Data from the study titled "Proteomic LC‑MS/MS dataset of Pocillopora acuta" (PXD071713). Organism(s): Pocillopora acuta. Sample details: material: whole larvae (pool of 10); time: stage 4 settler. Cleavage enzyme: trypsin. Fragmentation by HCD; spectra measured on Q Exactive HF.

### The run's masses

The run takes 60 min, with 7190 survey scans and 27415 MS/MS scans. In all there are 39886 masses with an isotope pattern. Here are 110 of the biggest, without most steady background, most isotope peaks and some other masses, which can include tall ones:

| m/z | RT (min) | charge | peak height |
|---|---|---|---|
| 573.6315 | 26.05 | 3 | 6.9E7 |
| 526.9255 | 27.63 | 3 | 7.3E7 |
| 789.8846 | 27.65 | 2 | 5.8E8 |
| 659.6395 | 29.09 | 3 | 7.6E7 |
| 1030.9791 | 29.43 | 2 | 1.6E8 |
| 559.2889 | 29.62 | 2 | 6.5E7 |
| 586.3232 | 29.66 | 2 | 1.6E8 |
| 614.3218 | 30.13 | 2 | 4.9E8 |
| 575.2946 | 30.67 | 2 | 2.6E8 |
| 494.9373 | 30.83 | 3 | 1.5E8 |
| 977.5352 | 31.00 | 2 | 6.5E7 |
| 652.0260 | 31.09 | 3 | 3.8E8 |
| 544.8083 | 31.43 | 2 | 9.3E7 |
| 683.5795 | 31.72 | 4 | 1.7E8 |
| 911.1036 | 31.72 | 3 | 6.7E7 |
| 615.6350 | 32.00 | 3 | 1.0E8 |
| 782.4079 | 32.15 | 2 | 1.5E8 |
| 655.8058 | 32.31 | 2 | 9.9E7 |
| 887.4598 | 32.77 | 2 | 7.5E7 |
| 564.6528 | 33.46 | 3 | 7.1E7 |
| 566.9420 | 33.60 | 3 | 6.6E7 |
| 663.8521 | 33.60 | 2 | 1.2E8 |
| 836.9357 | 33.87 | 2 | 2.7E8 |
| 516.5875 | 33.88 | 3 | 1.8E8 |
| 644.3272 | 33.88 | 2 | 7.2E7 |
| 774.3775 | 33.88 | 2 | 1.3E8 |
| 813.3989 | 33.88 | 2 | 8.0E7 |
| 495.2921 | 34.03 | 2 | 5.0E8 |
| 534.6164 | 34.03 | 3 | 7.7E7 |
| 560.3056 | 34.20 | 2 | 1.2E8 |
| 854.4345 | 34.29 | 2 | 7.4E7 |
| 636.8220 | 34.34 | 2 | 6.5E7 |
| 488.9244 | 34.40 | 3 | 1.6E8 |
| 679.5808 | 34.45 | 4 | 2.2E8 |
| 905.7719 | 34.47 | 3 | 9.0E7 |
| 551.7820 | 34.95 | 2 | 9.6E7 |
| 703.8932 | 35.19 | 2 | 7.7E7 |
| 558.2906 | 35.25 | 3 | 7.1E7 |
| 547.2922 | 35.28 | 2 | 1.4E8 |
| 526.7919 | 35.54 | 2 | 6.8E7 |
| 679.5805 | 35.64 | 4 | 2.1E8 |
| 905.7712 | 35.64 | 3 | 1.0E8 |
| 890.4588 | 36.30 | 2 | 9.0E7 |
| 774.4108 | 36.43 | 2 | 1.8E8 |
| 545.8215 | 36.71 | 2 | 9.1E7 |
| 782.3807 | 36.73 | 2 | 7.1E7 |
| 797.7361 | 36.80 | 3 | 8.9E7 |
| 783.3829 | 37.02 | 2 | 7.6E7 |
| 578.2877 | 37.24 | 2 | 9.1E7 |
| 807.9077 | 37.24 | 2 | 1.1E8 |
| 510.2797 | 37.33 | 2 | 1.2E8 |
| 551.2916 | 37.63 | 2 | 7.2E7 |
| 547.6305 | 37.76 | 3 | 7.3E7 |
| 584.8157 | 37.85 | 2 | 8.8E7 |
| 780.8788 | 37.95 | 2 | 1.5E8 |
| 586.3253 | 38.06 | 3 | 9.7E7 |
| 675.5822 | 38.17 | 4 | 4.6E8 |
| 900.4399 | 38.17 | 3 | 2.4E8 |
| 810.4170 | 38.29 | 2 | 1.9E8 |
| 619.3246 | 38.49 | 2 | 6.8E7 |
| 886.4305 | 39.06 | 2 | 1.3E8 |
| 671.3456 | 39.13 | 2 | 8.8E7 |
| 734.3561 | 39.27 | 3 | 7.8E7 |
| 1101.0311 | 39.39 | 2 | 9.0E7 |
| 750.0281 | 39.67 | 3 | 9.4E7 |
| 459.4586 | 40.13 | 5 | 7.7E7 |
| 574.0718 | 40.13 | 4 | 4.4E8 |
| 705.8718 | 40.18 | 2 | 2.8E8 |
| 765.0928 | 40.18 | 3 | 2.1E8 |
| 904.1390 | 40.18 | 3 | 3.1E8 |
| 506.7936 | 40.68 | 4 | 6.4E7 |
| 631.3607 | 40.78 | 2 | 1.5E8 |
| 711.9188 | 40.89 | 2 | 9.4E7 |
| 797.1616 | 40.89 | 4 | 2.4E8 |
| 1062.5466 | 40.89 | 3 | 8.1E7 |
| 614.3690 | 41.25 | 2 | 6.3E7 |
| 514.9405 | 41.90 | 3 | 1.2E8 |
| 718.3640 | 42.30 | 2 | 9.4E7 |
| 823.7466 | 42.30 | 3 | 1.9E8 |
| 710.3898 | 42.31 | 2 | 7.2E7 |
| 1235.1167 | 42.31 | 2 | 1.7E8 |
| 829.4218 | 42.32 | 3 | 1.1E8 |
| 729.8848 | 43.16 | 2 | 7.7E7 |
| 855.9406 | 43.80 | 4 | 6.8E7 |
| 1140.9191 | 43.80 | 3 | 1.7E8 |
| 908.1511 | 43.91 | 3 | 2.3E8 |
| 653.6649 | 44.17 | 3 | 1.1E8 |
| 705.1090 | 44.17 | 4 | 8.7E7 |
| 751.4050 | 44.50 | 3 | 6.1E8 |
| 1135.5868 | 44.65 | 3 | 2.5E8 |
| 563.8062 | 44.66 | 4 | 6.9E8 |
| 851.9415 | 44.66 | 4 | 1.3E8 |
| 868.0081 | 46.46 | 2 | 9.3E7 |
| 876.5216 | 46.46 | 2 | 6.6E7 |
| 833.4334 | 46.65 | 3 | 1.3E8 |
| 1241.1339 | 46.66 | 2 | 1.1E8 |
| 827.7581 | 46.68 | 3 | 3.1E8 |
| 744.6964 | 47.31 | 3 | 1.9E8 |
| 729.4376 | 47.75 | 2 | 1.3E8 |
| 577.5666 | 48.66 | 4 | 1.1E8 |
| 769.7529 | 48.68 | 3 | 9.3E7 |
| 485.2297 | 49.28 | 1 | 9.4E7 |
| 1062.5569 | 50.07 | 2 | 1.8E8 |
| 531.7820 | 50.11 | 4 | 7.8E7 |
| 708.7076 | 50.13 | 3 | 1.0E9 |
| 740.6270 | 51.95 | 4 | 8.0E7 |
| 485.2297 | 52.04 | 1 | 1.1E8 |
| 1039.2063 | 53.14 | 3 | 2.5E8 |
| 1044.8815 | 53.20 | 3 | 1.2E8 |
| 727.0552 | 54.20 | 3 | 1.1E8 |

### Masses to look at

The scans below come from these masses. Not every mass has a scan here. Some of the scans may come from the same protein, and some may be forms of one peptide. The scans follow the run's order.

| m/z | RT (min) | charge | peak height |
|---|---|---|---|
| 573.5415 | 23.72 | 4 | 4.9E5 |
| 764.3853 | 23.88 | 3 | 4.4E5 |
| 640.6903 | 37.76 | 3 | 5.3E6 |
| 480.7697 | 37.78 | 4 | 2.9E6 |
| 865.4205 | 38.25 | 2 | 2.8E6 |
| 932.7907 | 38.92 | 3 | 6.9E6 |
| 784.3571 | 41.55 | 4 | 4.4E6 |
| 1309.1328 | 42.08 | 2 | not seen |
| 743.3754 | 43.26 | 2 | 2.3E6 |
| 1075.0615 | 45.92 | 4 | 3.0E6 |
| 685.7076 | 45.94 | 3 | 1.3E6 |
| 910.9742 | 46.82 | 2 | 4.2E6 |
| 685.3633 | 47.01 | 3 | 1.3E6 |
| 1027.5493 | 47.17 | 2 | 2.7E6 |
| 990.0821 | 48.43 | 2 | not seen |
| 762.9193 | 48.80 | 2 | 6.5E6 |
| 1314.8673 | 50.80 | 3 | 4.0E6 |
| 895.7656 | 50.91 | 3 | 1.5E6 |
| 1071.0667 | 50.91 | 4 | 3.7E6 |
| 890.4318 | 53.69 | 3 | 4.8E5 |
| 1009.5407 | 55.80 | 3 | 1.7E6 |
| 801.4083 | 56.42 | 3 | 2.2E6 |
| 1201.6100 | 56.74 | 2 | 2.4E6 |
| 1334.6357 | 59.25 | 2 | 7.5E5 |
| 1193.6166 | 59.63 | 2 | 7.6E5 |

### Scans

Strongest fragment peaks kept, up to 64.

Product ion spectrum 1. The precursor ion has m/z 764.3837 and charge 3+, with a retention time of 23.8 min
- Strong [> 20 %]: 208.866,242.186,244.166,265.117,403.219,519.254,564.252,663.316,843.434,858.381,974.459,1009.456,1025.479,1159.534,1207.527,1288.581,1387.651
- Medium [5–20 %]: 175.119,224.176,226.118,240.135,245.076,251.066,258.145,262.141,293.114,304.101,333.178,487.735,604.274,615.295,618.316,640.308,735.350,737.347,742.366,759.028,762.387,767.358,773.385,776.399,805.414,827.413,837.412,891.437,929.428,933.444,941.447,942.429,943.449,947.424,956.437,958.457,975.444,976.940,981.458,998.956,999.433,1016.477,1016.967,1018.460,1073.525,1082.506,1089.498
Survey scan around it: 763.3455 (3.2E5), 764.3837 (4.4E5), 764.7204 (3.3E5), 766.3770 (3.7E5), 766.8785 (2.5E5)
Identified fragments:
| m/z | ion |
|---|---|
| 224.176 | b2-18 |
| 226.118 | internal PQ |
| 242.186 | b2 |
| 262.141 | y2 |
| 333.178 | y3 |
| 403.219 | b8^2+ |
| 519.254 | y4 |
| 564.252 | internal PSGANH |
| 618.316 | y5 |
| 735.350 | y13-17^2+ |
| 773.385 | b15^2+ |
| 837.412 | b16^2+ |
| 843.434 | y7 |
| 933.444 | y17^2+ |
| 941.447 | y8-17 |
| 958.457 | y8 |
| 976.940 | y18^2+ |
| 1016.477 | y19-18^2+ |
| 1016.967 | y19-17^2+ |
| 1025.479 | y19^2+ |
| 1073.525 | y20-17^2+ |
| 1159.534 | y10 |
| 1288.581 | y11 |
| 1387.651 | y12 |
Top candidate: KLPSGANHVVESNDPQVWADK
Confidence in the match: very high, 99%
Could also be: none in contention
Source protein: Glycosyl transferase family 1 domain-containing protein (PMEA_00020326, A0AAU9XB16, Pocillopora meandrina)

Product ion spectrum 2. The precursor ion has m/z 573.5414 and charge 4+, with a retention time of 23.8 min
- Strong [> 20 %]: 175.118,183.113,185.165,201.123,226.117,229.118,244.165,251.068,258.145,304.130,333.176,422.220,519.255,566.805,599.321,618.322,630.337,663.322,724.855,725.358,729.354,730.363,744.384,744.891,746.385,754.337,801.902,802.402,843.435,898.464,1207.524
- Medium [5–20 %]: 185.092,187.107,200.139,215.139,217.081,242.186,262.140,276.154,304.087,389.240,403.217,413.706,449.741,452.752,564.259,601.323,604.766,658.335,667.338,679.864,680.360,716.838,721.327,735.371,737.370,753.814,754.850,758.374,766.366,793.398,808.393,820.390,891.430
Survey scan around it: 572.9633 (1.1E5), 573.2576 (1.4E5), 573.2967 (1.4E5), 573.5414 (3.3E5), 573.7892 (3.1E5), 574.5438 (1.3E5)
Same neutral mass as scan 1, in a different charge state and at about the same time. Shared peaks include that scan's b2, b8^2+, y2, y3, y4, y5 and y7.
Identified fragments:
| m/z | ion |
|---|---|
| 242.186 | b2 |
| 262.140 | y2 |
| 333.176 | y3 |
| 403.217 | b8^2+ |
| 413.706 | y7-17^2+ |
| 422.220 | y7^2+ |
| 452.752 | b9^2+ |
| 519.255 | y4 |
| 566.805 | b11^2+ |
| 601.323 | b12-18^2+ |
| 618.322 | y5 |
| 658.335 | b13-18^2+ |
| 667.338 | b13^2+ |
| 724.855 | b14^2+ |
| 725.358 | b14^2+ iso1 |
| 729.354 | y6-17 |
| 746.385 | y6 |
| 843.435 | y7 |
Top candidate: KLPSGANHVVESNDPQVWADK
Confidence in the match: very high, 99%
Could also be: none in contention
Source protein: Glycosyl transferase family 1 domain-containing protein (PMEA_00020326, A0AAU9XB16, Pocillopora meandrina)

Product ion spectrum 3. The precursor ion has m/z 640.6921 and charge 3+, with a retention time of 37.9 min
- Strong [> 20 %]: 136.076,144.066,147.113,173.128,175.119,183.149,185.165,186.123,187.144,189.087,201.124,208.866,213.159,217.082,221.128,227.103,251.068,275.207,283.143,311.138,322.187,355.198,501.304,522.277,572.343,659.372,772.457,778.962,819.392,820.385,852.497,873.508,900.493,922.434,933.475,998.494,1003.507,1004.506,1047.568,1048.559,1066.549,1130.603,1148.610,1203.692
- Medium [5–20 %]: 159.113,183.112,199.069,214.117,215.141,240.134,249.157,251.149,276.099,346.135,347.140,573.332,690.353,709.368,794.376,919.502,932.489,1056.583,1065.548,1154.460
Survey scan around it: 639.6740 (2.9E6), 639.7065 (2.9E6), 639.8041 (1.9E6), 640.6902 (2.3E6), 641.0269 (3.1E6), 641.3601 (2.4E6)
Identified fragments:
| m/z | ion |
|---|---|
| 147.113 | y1 |
| 173.128 | internal LS-28 |
| 183.112 | internal LS-18 |
| 187.144 | internal TL-28 |
| 189.087 | a2 |
| 199.069 | b2-18 |
| 201.124 | internal LS |
| 215.141 | internal TL |
| 217.082 | b2 |
| 227.103 | internal PE |
| 275.207 | y2 |
| 355.198 | internal PEK |
| 501.304 | y4 |
| 572.343 | y5 |
| 659.372 | y6 |
| 690.353 | b6 |
| 772.457 | y7 |
| 778.962 | y14^2+ |
| 852.497 | y15^2+ |
| 873.508 | y8 |
| 900.493 | b8 |
| 1047.568 | b9 |
| 1130.603 | b10-18 |
| 1148.610 | b10 |
Top candidate: DTFGIRPLFTLSAPEKK
Confidence in the match: very high, 99%
Could also be: none in contention
Source protein: Asparagine synthetase [glutamine-hydrolyzing] (PMEA_00014193, A0AAU9WZP7, Pocillopora meandrina)

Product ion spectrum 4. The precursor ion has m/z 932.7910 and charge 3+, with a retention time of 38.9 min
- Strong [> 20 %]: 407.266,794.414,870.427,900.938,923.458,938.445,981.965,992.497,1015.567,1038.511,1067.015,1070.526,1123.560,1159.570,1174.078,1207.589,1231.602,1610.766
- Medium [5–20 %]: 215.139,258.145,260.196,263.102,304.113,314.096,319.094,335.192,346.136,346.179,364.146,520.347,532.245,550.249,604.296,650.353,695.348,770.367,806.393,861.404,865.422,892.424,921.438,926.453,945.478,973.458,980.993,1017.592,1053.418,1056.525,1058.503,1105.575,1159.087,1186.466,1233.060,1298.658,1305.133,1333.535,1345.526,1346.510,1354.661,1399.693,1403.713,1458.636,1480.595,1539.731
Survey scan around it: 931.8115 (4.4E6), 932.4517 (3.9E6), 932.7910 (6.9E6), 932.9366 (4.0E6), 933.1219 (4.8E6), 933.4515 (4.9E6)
Identified fragments: none made
Top candidate: no peptide assigned

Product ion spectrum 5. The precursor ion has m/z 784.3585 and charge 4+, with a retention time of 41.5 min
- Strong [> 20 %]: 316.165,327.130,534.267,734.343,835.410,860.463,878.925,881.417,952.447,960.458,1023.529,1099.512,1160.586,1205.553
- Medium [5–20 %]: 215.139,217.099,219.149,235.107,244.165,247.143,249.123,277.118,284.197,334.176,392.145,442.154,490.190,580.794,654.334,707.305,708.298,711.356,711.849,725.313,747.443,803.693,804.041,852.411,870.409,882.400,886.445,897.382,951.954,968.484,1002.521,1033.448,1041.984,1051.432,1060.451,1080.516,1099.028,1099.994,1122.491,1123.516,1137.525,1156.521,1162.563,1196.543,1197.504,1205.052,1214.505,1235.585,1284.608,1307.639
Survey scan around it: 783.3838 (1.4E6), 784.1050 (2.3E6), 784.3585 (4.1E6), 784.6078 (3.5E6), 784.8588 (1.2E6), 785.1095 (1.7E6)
Identified fragments: none made
Top candidate: no reliable match

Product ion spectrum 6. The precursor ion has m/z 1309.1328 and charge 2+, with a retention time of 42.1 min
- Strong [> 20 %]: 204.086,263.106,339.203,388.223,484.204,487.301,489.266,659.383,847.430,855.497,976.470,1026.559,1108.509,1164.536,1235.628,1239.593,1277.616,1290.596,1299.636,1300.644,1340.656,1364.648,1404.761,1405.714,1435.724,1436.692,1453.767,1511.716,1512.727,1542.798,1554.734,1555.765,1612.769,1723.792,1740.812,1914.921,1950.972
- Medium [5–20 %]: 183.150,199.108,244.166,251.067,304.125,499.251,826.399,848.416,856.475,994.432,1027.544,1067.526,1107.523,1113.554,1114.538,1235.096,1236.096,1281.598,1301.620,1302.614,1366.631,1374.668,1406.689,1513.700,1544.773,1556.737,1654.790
Identified fragments:
| m/z | ion |
|---|---|
| 339.203 | internal PIQ |
| 484.204 | b5-18 |
| 487.301 | y5 |
| 847.430 | y9 |
| 976.470 | y10 |
| 1107.523 | y11 |
| 1164.536 | y12 |
| 1235.096 | y24-17^2+ |
| 1277.616 | y13 |
| 1364.648 | y14 |
| 1511.716 | y15 |
| 1512.727 | y15 iso1 |
| 1612.769 | y16 |
| 1723.792 | y17-17 |
| 1740.812 | y17 |
| 1950.972 | y19 |
Top candidate: ESGIDYPIQTFSIGMEGSTDVAAAR selected as M+2
Confidence in the match: high, 90%
Could also be: none in contention
Source protein: Asparagine synthetase [glutamine-hydrolyzing] (PMEA_00014193, A0AAU9WZP7, Pocillopora meandrina)

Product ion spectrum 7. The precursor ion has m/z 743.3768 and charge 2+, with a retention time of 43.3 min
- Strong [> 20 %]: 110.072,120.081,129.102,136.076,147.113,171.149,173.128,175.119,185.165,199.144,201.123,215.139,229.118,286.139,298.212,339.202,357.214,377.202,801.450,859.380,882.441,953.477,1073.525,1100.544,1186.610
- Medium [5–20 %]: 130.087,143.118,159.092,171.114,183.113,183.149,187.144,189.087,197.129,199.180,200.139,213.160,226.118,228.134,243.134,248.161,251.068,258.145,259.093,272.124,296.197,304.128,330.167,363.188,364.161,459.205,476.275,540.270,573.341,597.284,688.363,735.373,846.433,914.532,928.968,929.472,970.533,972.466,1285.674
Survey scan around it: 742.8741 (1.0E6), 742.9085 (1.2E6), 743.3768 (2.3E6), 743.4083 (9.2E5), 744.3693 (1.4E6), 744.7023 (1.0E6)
Identified fragments:
| m/z | ion |
|---|---|
| 120.081 | imm F |
| 129.102 | y1-18 |
| 130.087 | y1-17 |
| 147.113 | y1 |
| 201.123 | a2 |
| 229.118 | b2 |
| 248.161 | y2 |
| 258.145 | a3 |
| 272.124 | internal DGV |
| 286.139 | b3 |
| 330.167 | internal IDT |
| 363.188 | y3 |
| 476.275 | y4 |
| 735.373 | y6 |
| 882.441 | y7 |
| 953.477 | y8 |
| 1100.544 | y9 |
Top candidate: LDGVFAFC(cam)VIDTK selected as M+1
Confidence in the match: very high, 99%
Could also be: none in contention
Source protein: Asparagine synthetase [glutamine-hydrolyzing] (PMEA_00014193, A0AAU9WZP7, Pocillopora meandrina)

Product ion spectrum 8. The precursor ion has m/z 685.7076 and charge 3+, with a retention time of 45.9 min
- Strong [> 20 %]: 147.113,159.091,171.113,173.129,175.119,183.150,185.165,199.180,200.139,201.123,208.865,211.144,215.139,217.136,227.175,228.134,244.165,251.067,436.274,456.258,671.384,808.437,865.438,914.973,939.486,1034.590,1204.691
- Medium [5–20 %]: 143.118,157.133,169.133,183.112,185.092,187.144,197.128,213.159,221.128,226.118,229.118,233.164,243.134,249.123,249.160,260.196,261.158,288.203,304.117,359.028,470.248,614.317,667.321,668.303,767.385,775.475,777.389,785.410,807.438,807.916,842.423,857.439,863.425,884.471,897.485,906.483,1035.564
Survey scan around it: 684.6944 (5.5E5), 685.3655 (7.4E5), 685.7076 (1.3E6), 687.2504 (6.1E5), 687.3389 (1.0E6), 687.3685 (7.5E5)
Identified fragments:
| m/z | ion |
|---|---|
| 175.119 | y1 |
| 199.180 | a2 |
| 227.175 | b2 |
| 288.203 | y2 |
| 671.384 | y11^2+ |
| 775.475 | y6 |
| 807.916 | y14^2+ |
| 865.438 | y15^2+ |
| 884.471 | b16^2+ |
| 914.973 | y16^2+ |
| 1034.590 | y8 |
| 1204.691 | y10 |
Top candidate: LIVDGTDHGIQMFLVQLR
Confidence in the match: very high, 99%
Could also be: none in contention
Source protein: Acyl-coenzyme A oxidase N-terminal domain-containing protein (pdam_00023410, A0A3M6TLD5, Pocillopora damicornis)

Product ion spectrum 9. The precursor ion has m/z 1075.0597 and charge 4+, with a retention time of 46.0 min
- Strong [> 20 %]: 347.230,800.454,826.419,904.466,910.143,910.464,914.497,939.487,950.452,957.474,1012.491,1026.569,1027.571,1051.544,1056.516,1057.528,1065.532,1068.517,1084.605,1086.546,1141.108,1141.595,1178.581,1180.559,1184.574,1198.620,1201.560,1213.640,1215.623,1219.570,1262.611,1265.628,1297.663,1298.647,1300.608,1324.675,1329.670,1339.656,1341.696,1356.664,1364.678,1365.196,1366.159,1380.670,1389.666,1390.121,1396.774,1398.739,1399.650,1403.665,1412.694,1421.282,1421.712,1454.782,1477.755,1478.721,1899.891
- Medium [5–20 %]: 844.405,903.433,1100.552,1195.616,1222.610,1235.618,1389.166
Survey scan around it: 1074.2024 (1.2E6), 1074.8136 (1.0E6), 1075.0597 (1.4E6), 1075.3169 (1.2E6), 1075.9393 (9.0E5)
Identified fragments:
| m/z | ion |
|---|---|
| 347.230 | y3 |
| 800.454 | y7 |
| 910.464 | b25^3+ |
| 914.497 | y8 |
| 1027.571 | y9 |
| 1051.544 | b10 |
| 1084.605 | y10 |
| 1141.595 | b21^2+ |
| 1195.616 | y11-18 |
| 1198.620 | b11 |
| 1213.640 | y11 |
| 1265.628 | b23^2+ |
| 1324.675 | y12-17 |
| 1329.670 | b24^2+ |
| 1341.696 | y12 |
| 1356.664 | b25-17^2+ |
| 1365.196 | b25^2+ |
| 1396.774 | b13 |
| 1412.694 | b26-18^2+ |
| 1421.712 | b26^2+ |
| 1454.782 | y13 |
Top candidate: LTGTPSIHLMFVVKPSEN(deam)VTEM(ox)TQALLQEGINPDQLTVK selected as M+1
Confidence in the match: high, 85%
Could also be: something unlisted (very low, 15%)
Source protein: Glycosyl transferase family 1 domain-containing protein (PMEA_00020326, A0AAU9XB16, Pocillopora meandrina)

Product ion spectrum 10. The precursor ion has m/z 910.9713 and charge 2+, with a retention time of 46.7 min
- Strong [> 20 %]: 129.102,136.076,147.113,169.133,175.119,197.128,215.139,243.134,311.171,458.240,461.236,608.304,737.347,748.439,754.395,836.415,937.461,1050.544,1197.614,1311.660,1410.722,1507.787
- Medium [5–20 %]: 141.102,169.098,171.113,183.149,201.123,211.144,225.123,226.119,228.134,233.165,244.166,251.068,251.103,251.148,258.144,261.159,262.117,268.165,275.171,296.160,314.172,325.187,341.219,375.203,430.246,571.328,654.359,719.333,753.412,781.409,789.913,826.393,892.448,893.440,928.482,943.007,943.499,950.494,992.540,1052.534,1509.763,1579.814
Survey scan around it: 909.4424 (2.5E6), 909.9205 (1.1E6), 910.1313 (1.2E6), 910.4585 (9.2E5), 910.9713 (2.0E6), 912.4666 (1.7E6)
Identified fragments:
| m/z | ion |
|---|---|
| 129.102 | y1-18 |
| 141.102 | internal AP-28 |
| 147.113 | y1 |
| 169.098 | internal AP |
| 169.133 | internal PV-28 |
| 197.128 | internal PV |
| 201.123 | internal TV |
| 215.139 | a2 |
| 225.123 | b2-18 |
| 233.165 | internal FL-28 |
| 243.134 | b2 |
| 258.144 | y2-17 |
| 261.159 | internal FL |
| 262.117 | internal NF |
| 268.165 | internal APV |
| 275.171 | y2 |
| 296.160 | b3-18 |
| 311.171 | internal PVN |
| 314.172 | b3 |
| 375.203 | internal NFL |
| 458.240 | internal PVNF |
| 461.236 | y4 |
| 571.328 | internal PVNFL |
| 608.304 | y5 |
| 719.333 | y6-18 |
| 737.347 | y6 |
| 754.395 | y13^2+ |
| 789.913 | y14^2+ |
| 836.415 | y7 |
| 937.461 | y8 |
| 1050.544 | y9 |
| 1197.614 | y10 |
| 1311.660 | y11 |
| 1410.722 | y12 |
| 1507.787 | y13 |
Top candidate: EIAPVNFLTVEFGEQK
Confidence in the match: very high, 99%
Could also be: none in contention
Source protein: EF-hand domain-containing protein (pdam_00020054, A0A3M6T6W9, Pocillopora damicornis)

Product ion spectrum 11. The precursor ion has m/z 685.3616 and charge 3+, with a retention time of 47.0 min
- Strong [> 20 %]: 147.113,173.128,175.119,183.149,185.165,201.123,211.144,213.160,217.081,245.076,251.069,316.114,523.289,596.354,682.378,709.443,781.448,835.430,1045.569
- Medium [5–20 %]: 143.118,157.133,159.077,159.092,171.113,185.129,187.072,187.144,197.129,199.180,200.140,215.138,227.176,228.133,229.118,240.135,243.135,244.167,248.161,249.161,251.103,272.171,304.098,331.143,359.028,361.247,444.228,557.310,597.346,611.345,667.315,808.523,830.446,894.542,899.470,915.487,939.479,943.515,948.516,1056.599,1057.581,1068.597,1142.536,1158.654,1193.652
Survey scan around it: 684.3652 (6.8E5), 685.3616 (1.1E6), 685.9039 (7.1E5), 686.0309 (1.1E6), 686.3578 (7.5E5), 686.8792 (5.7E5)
Identified fragments:
| m/z | ion |
|---|---|
| 143.118 | a2 |
| 147.113 | y1 |
| 171.113 | b2 |
| 228.133 | internal GGL |
| 248.161 | y2 |
| 331.143 | b3 |
| 361.247 | y3 |
| 444.228 | b4 |
| 557.310 | b5 |
| 611.345 | y5 |
| 682.378 | y6 |
| 781.448 | y7 |
| 894.542 | y8 |
| 1068.597 | y10 |
Top candidate: IGC(cam)LLSGGLDSSLVASYLTK
Confidence in the match: high, 90%
Could also be: none in contention
Source protein: Asparagine synthetase [glutamine-hydrolyzing] (PMEA_00014193, A0AAU9WZP7, Pocillopora meandrina)

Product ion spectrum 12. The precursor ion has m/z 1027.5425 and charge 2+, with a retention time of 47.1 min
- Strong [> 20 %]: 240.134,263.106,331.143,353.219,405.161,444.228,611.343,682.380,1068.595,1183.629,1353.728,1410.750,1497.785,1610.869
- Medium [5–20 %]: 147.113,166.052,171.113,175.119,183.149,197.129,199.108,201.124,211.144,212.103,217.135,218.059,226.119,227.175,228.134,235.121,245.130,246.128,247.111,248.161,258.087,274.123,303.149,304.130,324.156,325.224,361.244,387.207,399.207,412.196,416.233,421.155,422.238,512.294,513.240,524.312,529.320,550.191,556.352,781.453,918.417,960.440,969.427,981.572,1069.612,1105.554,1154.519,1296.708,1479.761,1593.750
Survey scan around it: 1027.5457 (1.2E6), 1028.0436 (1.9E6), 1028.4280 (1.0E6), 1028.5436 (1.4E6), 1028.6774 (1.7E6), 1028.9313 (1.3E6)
Same neutral mass as scan 11, in a different charge state and at about the same time. Recurring here: scan 11's b4, y1, y2, y3, y5, y6, y7 and y10.
Identified fragments:
| m/z | ion |
|---|---|
| 147.113 | y1 |
| 171.113 | b2 |
| 201.124 | internal LS |
| 218.059 | internal GC(cam) |
| 227.175 | internal LL |
| 228.134 | internal GGL |
| 246.128 | internal C(cam)L-28 |
| 248.161 | y2 |
| 274.123 | internal C(cam)L |
| 303.149 | a3 |
| 331.143 | b3 |
| 361.244 | y3 |
| 387.207 | internal C(cam)LL |
| 416.233 | a4 |
| 444.228 | b4 |
| 524.312 | y4 |
| 611.343 | y5 |
| 682.380 | y6 |
| 781.453 | y7 |
| 981.572 | y9 |
| 1068.595 | y10 |
| 1183.629 | y11 |
| 1296.708 | y12 |
| 1353.728 | y13 |
| 1410.750 | y14 |
| 1479.761 | y15-18 |
| 1497.785 | y15 |
| 1610.869 | y16 |
Top candidate: IGC(cam)LLSGGLDSSLVASYLTK
Confidence in the match: very high, 99%
Could also be: none in contention
Source protein: Asparagine synthetase [glutamine-hydrolyzing] (PMEA_00014193, A0AAU9WZP7, Pocillopora meandrina)

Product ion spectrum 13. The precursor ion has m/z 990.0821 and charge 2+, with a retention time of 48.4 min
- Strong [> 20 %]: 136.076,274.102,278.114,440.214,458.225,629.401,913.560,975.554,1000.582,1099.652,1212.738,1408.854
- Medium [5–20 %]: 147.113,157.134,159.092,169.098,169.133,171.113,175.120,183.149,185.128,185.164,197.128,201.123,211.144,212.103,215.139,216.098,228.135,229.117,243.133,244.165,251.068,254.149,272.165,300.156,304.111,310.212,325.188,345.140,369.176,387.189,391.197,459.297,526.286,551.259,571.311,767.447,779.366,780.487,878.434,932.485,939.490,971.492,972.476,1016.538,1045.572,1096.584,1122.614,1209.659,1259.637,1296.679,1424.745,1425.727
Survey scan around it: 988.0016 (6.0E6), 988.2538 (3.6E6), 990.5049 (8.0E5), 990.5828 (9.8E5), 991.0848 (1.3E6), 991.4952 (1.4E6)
Identified fragments:
| m/z | ion |
|---|---|
| 147.113 | y1 |
| 157.134 | a2 |
| 169.133 | internal PV-28 |
| 171.113 | internal IG |
| 183.149 | internal LP-28 |
| 185.128 | b2 |
| 197.128 | internal PV |
| 201.123 | internal IS |
| 211.144 | internal LP |
| 228.135 | internal NI |
| 229.117 | internal DL |
| 244.165 | a3 |
| 254.149 | b3-18 |
| 272.165 | b3 |
| 274.102 | internal SAD |
| 300.156 | internal ADL |
| 310.212 | internal LPV |
| 325.188 | b4-18 |
| 387.189 | internal ISAD |
| 440.214 | b5-18 |
| 458.225 | b5 |
| 459.297 | y5 |
| 571.311 | b6 |
| 629.401 | y7 |
| 913.560 | y10 |
| 1000.582 | y11 |
| 1099.652 | y12 |
| 1212.738 | y13 |
| 1408.854 | y15 |
Top candidate: AISADLPVLVSGNIGLGAALK
Confidence in the match: very high, 99%
Could also be: none in contention
Source protein: Glycosyl transferase family 1 domain-containing protein (PMEA_00020326, A0AAU9XB16, Pocillopora meandrina)

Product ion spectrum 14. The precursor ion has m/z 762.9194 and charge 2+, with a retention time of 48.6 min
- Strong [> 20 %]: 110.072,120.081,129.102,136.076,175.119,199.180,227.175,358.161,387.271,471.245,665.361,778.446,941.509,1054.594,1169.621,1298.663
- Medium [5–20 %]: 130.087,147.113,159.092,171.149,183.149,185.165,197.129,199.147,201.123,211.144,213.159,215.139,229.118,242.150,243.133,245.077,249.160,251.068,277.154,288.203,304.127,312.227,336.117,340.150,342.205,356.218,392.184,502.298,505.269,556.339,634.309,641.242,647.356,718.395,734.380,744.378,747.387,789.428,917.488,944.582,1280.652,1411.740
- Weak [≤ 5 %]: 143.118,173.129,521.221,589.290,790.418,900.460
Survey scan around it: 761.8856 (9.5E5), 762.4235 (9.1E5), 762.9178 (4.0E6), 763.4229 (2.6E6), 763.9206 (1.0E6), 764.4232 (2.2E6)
Identified fragments:
| m/z | ion |
|---|---|
| 136.076 | imm Y |
| 175.119 | y1 |
| 185.165 | internal VL-28 |
| 199.180 | a2 |
| 201.123 | internal DL-28 |
| 213.159 | internal VL |
| 215.139 | internal LE-28 |
| 227.175 | b2 |
| 229.118 | internal DL |
| 243.133 | internal LE |
| 245.077 | internal ED |
| 249.160 | internal LY-28 |
| 277.154 | internal LY |
| 288.203 | y2 |
| 340.150 | internal LED-18 |
| 356.218 | b3 |
| 358.161 | internal LED |
| 387.271 | y3 |
| 392.184 | internal DLY |
| 471.245 | b4 |
| 502.298 | y4 |
| 505.269 | internal DLYL |
| 521.221 | internal EDLY |
| 647.356 | y5-18 |
| 665.361 | y5 |
| 747.387 | b6 |
| 778.446 | y6 |
| 941.509 | y7 |
| 1054.594 | y8 |
| 1169.621 | y9 |
| 1280.652 | y10-18 |
| 1298.663 | y10 |
| 1411.740 | y11 |
Top candidate: LLEDLYLYDVLR
Confidence in the match: very high, 99%
Could also be: none in contention
Source protein: Asparagine synthetase [glutamine-hydrolyzing] (PMEA_00014193, A0AAU9WZP7, Pocillopora meandrina)

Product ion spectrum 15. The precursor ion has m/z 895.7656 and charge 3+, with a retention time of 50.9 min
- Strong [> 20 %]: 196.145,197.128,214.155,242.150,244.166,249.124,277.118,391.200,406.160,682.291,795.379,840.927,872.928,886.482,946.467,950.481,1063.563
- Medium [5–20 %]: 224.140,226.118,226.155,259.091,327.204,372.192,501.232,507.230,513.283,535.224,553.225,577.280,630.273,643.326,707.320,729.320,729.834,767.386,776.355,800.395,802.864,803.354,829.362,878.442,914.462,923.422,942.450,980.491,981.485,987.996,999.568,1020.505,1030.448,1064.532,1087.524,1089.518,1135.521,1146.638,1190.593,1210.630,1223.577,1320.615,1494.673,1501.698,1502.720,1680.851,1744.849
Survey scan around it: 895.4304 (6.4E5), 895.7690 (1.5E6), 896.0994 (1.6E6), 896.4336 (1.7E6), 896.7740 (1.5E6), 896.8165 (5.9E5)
Identified fragments:
| m/z | ion |
|---|---|
| 214.155 | a2 |
| 224.140 | b2-18 |
| 226.155 | y2-18 |
| 242.150 | b2 |
| 244.166 | y2 |
| 249.124 | internal FE-28 |
| 259.091 | internal EE |
| 277.118 | internal FE |
| 327.204 | y3-64 |
| 372.192 | b3-17 |
| 391.200 | y3 |
| 406.160 | internal FEE |
| 501.232 | b4-17 |
| 513.283 | y4-64 |
| 535.224 | internal PDQGH |
| 553.225 | internal FEEF |
| 577.280 | y4 |
| 630.273 | b5-17 |
| 682.291 | internal PDQGHF |
| 707.320 | internal PYLWM(ox) |
| 729.320 | b12-18^2+ |
| 776.355 | b6-18 |
| 802.864 | b13-18^2+ |
| 803.354 | b13-17^2+ |
| 840.927 | y14-64^2+ |
| 872.928 | y14^2+ |
| 886.482 | y7-64 |
| 914.462 | y15-64^2+ |
| 923.422 | b7-18 |
| 946.467 | y15^2+ |
| 950.481 | y7 |
| 999.568 | y8-64 |
| 1063.563 | y8 |
| 1146.638 | y9-64 |
| 1210.630 | y9 |
| 1680.851 | y14-64 |
| 1744.849 | y14 |
Top candidate: QIFEEFFPDQGHFIPYLWM(ox)PK
Confidence in the match: high, 90%
Could also be: none in contention
Source protein: Asparagine synthetase [glutamine-hydrolyzing] (PMEA_00014193, A0AAU9WZP7, Pocillopora meandrina)

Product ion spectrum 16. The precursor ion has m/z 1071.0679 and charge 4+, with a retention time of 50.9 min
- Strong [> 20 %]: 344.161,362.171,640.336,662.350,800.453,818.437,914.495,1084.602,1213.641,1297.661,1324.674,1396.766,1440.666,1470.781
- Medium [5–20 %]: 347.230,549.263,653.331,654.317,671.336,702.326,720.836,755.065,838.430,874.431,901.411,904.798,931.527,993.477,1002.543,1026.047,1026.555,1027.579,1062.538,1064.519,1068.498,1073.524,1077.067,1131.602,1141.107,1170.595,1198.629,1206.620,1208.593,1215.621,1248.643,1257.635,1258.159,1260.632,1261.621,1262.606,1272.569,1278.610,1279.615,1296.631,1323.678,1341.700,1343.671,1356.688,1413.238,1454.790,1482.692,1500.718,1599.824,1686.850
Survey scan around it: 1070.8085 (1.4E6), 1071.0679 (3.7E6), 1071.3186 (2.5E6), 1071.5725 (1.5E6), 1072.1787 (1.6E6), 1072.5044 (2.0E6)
Identified fragments:
| m/z | ion |
|---|---|
| 347.230 | y3 |
| 662.350 | y12-18^2+ |
| 800.453 | y7 |
| 838.430 | b23^3+ |
| 904.798 | b25^3+ |
| 914.495 | y8 |
| 1026.047 | b19^2+ |
| 1026.555 | b19^2+ iso1 |
| 1027.579 | y9 |
| 1084.602 | y10 |
| 1141.107 | b21^2+ |
| 1198.629 | b11 |
| 1206.620 | b22^2+ |
| 1213.641 | y11 |
| 1248.643 | b23-17^2+ |
| 1323.678 | y12-18 |
| 1324.674 | y12-17 |
| 1341.700 | y12 |
| 1356.688 | b25^2+ |
| 1396.766 | b13 |
| 1413.238 | b26^2+ |
| 1454.790 | y13 |
Top candidate: LTGTPSIHLMFVVKPSENVTEMTQALLQEGINPDQLTVK selected as M+2
Confidence in the match: high, 90%
Could also be: none in contention
Source protein: Glycosyl transferase family 1 domain-containing protein (PMEA_00020326, A0AAU9XB16, Pocillopora meandrina)

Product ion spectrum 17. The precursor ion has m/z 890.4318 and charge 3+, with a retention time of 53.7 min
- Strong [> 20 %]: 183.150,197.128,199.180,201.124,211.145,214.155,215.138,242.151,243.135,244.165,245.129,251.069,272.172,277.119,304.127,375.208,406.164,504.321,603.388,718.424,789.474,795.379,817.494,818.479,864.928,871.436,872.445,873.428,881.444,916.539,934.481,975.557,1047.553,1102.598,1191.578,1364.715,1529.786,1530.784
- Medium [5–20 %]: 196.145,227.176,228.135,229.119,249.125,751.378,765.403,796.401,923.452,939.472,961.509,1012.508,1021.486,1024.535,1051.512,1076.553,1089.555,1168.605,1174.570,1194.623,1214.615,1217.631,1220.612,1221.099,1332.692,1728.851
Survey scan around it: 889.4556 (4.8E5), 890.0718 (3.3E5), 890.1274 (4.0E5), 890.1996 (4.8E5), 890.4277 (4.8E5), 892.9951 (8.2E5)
Compared with scan 15, the neutral mass is about 16.00 Da lighter. Recurring here: scan 15's b2 and y2. Shifted by that mass: scan 15's y3 to 375.208, y7 to 934.481, y8 to 1047.553, y9 to 1194.623, y14 to 1728.851.
Identified fragments:
| m/z | ion |
|---|---|
| 214.155 | a2 |
| 242.151 | b2 |
| 244.165 | y2 |
| 375.208 | y3 |
| 864.928 | y14^2+ |
| 934.481 | y7 |
| 1021.486 | b8-17 |
| 1047.553 | y8 |
| 1194.623 | y9 |
| 1728.851 | y14 |
Top candidate: QIFEEFFPDQGHFIPYLWMPK
Confidence in the match: high, 90%
Could also be: none in contention
Source protein: Asparagine synthetase [glutamine-hydrolyzing] (PMEA_00014193, A0AAU9WZP7, Pocillopora meandrina)

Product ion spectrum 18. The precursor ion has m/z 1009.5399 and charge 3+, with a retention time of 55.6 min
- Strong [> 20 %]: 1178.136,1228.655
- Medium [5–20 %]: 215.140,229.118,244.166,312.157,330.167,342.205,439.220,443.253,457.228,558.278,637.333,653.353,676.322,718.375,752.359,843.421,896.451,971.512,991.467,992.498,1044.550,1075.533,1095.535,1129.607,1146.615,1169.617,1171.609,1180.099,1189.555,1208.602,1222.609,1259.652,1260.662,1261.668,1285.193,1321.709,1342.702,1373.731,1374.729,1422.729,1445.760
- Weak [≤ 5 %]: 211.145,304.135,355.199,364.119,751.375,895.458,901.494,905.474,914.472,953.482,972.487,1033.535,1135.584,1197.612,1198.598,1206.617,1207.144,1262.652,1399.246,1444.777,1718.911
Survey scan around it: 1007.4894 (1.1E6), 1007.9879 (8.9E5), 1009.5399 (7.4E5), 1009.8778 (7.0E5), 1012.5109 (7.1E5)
Identified fragments:
| m/z | ion |
|---|---|
| 215.140 | internal LT |
| 229.118 | b2 |
| 312.157 | internal DLT-18 |
| 330.167 | internal DLT |
| 342.205 | b3 |
| 439.220 | b4-18 |
| 443.253 | internal IDLT |
| 457.228 | b4 |
| 637.333 | y5 |
| 653.353 | b6-18 |
| 751.375 | y13^2+ |
| 752.359 | y6 |
| 905.474 | y16-18^2+ |
| 914.472 | y16^2+ |
| 1044.550 | y18^2+ |
| 1129.607 | y20^2+ |
| 1169.617 | y21-17^2+ |
| 1178.136 | y21^2+ |
| 1189.555 | y10 |
| 1228.655 | y22^2+ |
| 1285.193 | y23^2+ |
| 1342.702 | y24^2+ |
| 1399.246 | y25^2+ |
Top candidate: EVIDLTPGIFLNLVGVRPPQDDSEVFR selected as M+1
Confidence in the match: high, 90%
Could also be: none in contention
Source protein: Glycosyl transferase family 1 domain-containing protein (PMEA_00020326, A0AAU9XB16, Pocillopora meandrina)

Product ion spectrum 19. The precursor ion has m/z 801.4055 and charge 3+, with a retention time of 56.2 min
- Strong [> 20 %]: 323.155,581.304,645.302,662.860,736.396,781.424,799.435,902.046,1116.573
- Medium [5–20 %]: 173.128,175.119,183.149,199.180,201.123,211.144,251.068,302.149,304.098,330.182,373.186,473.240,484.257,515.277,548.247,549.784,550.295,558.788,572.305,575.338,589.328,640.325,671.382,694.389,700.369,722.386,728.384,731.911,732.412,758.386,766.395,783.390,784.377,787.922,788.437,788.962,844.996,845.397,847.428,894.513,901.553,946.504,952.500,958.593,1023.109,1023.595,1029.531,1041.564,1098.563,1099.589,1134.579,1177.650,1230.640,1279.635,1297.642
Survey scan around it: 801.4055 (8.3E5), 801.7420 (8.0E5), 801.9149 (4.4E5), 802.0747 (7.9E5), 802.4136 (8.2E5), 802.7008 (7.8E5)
Identified fragments:
| m/z | ion |
|---|---|
| 175.119 | y1 |
| 323.155 | y5^2+ |
| 473.240 | internal PFLD |
| 548.247 | y4 |
| 572.305 | b5 |
| 581.304 | y5-64 |
| 645.302 | y5 |
| 671.382 | b6 |
| 694.389 | y6-64 |
| 700.369 | internal PFLDVQ |
| 758.386 | y6 |
| 781.424 | b7-18 |
| 799.435 | b7 |
| 946.504 | b8 |
| 1029.531 | b9-18 |
| 1116.573 | b10-18 |
| 1134.579 | b10 |
| 1279.635 | b11-18 |
| 1297.642 | b11 |
Top candidate: VPFLDVQFTSYFLSLPPEM(ox)R
Confidence in the match: very high, 98%
Could also be: none in contention
Source protein: Asparagine synthetase [glutamine-hydrolyzing] (PMEA_00014193, A0AAU9WZP7, Pocillopora meandrina)

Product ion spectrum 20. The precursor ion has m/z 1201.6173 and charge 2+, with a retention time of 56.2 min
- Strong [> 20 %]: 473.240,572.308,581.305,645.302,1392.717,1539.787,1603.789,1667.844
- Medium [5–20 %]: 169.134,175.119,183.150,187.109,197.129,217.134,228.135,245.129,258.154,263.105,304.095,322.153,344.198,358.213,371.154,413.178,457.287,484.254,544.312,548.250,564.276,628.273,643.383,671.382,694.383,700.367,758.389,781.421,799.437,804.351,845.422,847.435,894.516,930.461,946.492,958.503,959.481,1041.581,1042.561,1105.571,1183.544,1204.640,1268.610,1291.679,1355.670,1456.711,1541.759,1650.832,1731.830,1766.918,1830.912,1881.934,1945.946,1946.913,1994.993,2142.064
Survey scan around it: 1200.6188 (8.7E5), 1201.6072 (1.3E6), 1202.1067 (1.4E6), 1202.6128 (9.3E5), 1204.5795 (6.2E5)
Same neutral mass as scan 19, in a different charge state and at about the same time. Shared peaks include that scan's b5, b6, b7, b8, y1, y4, y5 and y6.
Identified fragments:
| m/z | ion |
|---|---|
| 169.134 | a2 |
| 175.119 | y1 |
| 197.129 | b2 |
| 217.134 | internal PF-28 |
| 228.135 | internal VQ |
| 245.129 | internal PF |
| 258.154 | y2-64 |
| 322.153 | y2 |
| 344.198 | b3 |
| 358.213 | internal PFL |
| 457.287 | b4 |
| 473.240 | internal PFLD |
| 484.254 | y4-64 |
| 544.312 | a5 |
| 548.250 | y4 |
| 572.308 | b5 |
| 581.305 | y5-64 |
| 628.273 | y5-17 |
| 643.383 | a6 |
| 645.302 | y5 |
| 671.382 | b6 |
| 700.367 | internal PFLDVQ |
| 758.389 | y6 |
| 781.421 | b7-18 |
| 799.437 | b7 |
| 845.422 | y7 |
| 946.492 | b8 |
| 958.503 | y8 |
| 1105.571 | y9 |
| 1204.640 | y10-64 |
| 1355.670 | y11 |
| 1392.717 | y12-64 |
| 1456.711 | y12 |
| 1539.787 | b13-18 |
| 1603.789 | y13 |
| 1667.844 | y14-64 |
| 1731.830 | y14 |
| 1766.918 | y15-64 |
| 1830.912 | y15 |
| 1881.934 | y16-64 |
| 1945.946 | y16 |
Top candidate: VPFLDVQFTSYFLSLPPEM(ox)R
Confidence in the match: high, 90%
Could also be: none in contention
Source protein: Asparagine synthetase [glutamine-hydrolyzing] (PMEA_00014193, A0AAU9WZP7, Pocillopora meandrina)

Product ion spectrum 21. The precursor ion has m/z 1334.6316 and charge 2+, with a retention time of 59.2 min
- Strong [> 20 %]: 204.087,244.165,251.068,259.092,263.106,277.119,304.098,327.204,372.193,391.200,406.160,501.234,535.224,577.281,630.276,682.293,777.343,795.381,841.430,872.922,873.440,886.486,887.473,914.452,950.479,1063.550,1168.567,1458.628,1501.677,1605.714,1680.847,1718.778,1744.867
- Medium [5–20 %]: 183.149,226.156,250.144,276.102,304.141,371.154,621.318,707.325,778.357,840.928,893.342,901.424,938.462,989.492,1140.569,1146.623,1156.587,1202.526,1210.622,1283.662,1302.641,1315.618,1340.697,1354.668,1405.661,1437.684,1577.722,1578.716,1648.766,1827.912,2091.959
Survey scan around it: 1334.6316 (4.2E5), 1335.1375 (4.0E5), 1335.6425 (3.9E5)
Against scan 15, the neutral mass is about 17.03 Da lighter. Recurring here: that scan's y2, y3, y4, y7, y8, y9, y14 and y14^2+.
Identified fragments:
| m/z | ion |
|---|---|
| 226.156 | y2-18 |
| 244.165 | y2 |
| 327.204 | y3-64 |
| 372.193 | b3 |
| 391.200 | y3 |
| 406.160 | internal FEE |
| 501.234 | b4 |
| 535.224 | internal PDQGH |
| 577.281 | y4 |
| 630.276 | b5 |
| 682.293 | internal PDQGHF |
| 707.325 | internal PYLWM(ox) |
| 777.343 | b6 |
| 840.928 | y14-64^2+ |
| 841.430 | y14-64^2+ iso1 |
| 872.922 | y14^2+ |
| 886.486 | y7-64 |
| 950.479 | y7 |
| 1063.550 | y8 |
| 1210.622 | y9 |
| 1458.628 | b12 |
| 1605.714 | b13 |
| 1680.847 | y14-64 |
| 1718.778 | b14 |
| 1744.867 | y14 |
| 1827.912 | y15-64 |
| 2091.959 | b17 |
Top candidate: (pyro)-QIFEEFFPDQGHFIPYLWM(ox)PK
Confidence in the match: very high, 99%
Could also be: none in contention
Source protein: Asparagine synthetase [glutamine-hydrolyzing] (PMEA_00014193, A0AAU9WZP7, Pocillopora meandrina)

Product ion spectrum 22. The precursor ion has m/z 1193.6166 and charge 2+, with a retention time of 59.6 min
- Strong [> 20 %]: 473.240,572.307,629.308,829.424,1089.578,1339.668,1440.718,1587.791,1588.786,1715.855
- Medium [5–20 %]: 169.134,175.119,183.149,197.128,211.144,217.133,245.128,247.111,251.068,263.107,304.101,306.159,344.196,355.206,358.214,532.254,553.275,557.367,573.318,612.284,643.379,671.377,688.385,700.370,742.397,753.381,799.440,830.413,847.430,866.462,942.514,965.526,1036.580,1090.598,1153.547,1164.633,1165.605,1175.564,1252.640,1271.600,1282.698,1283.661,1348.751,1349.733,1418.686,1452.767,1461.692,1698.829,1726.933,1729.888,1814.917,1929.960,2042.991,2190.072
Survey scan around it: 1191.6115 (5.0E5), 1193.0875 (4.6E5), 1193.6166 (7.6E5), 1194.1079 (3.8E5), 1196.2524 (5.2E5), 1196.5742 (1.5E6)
Relative to scan 19, this peptide measures about 15.98 Da lighter. The peaks in common include scan 19's b5, b6, b7 and y1. Shifted by that mass: that scan's y6 to 742.397.
Identified fragments:
| m/z | ion |
|---|---|
| 169.134 | a2 |
| 175.119 | y1 |
| 183.149 | internal LP-28 |
| 197.128 | b2 |
| 211.144 | internal LP |
| 217.133 | internal PF-28 |
| 245.128 | internal PF |
| 306.159 | y2 |
| 344.196 | b3 |
| 358.214 | internal PFL |
| 473.240 | internal PFLD |
| 532.254 | y4 |
| 572.307 | b5 |
| 612.284 | y5-17 |
| 629.308 | y5 |
| 643.379 | a6 |
| 671.377 | b6 |
| 700.370 | internal PFLDVQ |
| 742.397 | y6 |
| 799.440 | b7 |
| 829.424 | y7 |
| 942.514 | y8 |
| 1089.578 | y9 |
| 1252.640 | y10 |
| 1339.668 | y11 |
| 1440.718 | y12 |
| 1587.791 | y13 |
| 1588.786 | y13 iso1 |
| 1698.829 | y14-17 |
| 1715.855 | y14 |
| 1814.917 | y15 |
| 1929.960 | y16 |
| 2190.072 | y18 |
Top candidate: VPFLDVQFTSYFLSLPPEMR
Confidence in the match: very high, 99%
Could also be: none in contention
Source protein: Asparagine synthetase [glutamine-hydrolyzing] (PMEA_00014193, A0AAU9WZP7, Pocillopora meandrina)

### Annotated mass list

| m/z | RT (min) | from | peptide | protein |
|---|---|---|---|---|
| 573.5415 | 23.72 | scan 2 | KLPSGANHVVESNDPQVWADK | Glycosyl transferase family 1 domain-containing protein (A0AAU9XB16) |
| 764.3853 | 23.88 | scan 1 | KLPSGANHVVESNDPQVWADK | Glycosyl transferase family 1 domain-containing protein (A0AAU9XB16) |
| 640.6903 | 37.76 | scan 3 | DTFGIRPLFTLSAPEKK | Asparagine synthetase [glutamine-hydrolyzing] (A0AAU9WZP7) |
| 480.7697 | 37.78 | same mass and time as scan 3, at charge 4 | DTFGIRPLFTLSAPEKK | Asparagine synthetase [glutamine-hydrolyzing] (A0AAU9WZP7) |
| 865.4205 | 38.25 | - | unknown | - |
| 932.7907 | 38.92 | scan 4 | unknown | - |
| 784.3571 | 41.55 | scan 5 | unknown | - |
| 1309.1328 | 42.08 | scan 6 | ESGIDYPIQTFSIGMEGSTDVAAAR selected as M+2 | Asparagine synthetase [glutamine-hydrolyzing] (A0AAU9WZP7) |
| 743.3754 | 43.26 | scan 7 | LDGVFAFC(cam)VIDTK selected as M+1 | Asparagine synthetase [glutamine-hydrolyzing] (A0AAU9WZP7) |
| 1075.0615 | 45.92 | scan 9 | LTGTPSIHLMFVVKPSEN(deam)VTEM(ox)TQALLQEGINPDQLTVK selected as M+1 | Glycosyl transferase family 1 domain-containing protein (A0AAU9XB16) |
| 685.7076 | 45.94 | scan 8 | LIVDGTDHGIQMFLVQLR | Acyl-coenzyme A oxidase N-terminal domain-containing protein (A0A3M6TLD5) |
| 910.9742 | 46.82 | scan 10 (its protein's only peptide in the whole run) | EIAPVNFLTVEFGEQK | EF-hand domain-containing protein (A0A3M6T6W9) (rests on one peptide) |
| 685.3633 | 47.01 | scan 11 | IGC(cam)LLSGGLDSSLVASYLTK | Asparagine synthetase [glutamine-hydrolyzing] (A0AAU9WZP7) |
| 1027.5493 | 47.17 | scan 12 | IGC(cam)LLSGGLDSSLVASYLTK | Asparagine synthetase [glutamine-hydrolyzing] (A0AAU9WZP7) |
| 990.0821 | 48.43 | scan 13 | AISADLPVLVSGNIGLGAALK | Glycosyl transferase family 1 domain-containing protein (A0AAU9XB16) |
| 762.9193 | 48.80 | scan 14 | LLEDLYLYDVLR | Asparagine synthetase [glutamine-hydrolyzing] (A0AAU9WZP7) |
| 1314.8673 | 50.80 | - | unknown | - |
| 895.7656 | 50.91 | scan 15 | QIFEEFFPDQGHFIPYLWM(ox)PK | Asparagine synthetase [glutamine-hydrolyzing] (A0AAU9WZP7) |
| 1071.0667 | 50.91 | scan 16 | LTGTPSIHLMFVVKPSENVTEMTQALLQEGINPDQLTVK selected as M+2 | Glycosyl transferase family 1 domain-containing protein (A0AAU9XB16) |
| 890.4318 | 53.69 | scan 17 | QIFEEFFPDQGHFIPYLWMPK | Asparagine synthetase [glutamine-hydrolyzing] (A0AAU9WZP7) |
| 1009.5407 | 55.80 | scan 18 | EVIDLTPGIFLNLVGVRPPQDDSEVFR selected as M+1 | Glycosyl transferase family 1 domain-containing protein (A0AAU9XB16) |
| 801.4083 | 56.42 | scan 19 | VPFLDVQFTSYFLSLPPEM(ox)R | Asparagine synthetase [glutamine-hydrolyzing] (A0AAU9WZP7) |
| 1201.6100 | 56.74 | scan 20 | VPFLDVQFTSYFLSLPPEM(ox)R | Asparagine synthetase [glutamine-hydrolyzing] (A0AAU9WZP7) |
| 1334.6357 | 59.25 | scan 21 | (pyro)-QIFEEFFPDQGHFIPYLWM(ox)PK | Asparagine synthetase [glutamine-hydrolyzing] (A0AAU9WZP7) |
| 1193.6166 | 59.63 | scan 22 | VPFLDVQFTSYFLSLPPEMR | Asparagine synthetase [glutamine-hydrolyzing] (A0AAU9WZP7) |

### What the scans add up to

- Scans 1, 2, 9, 13, 16 and 18: 4 peptides of Glycosyl transferase family 1 domain-containing protein (PMEA_00020326, A0AAU9XB16, Pocillopora meandrina). These scans cover residues 82-108, 132-170 and 204-245 of its 289 residues.
- Scans 3, 6, 7, 11, 12, 14, 15, 17, 19, 20, 21 and 22: 7 peptides of Asparagine synthetase [glutamine-hydrolyzing] (PMEA_00014193, A0AAU9WZP7, Pocillopora meandrina). These scans cover residues 172-184, 193-209, 308-327, 331-355, 448-459, 473-492 and 577-597 of its 614 residues.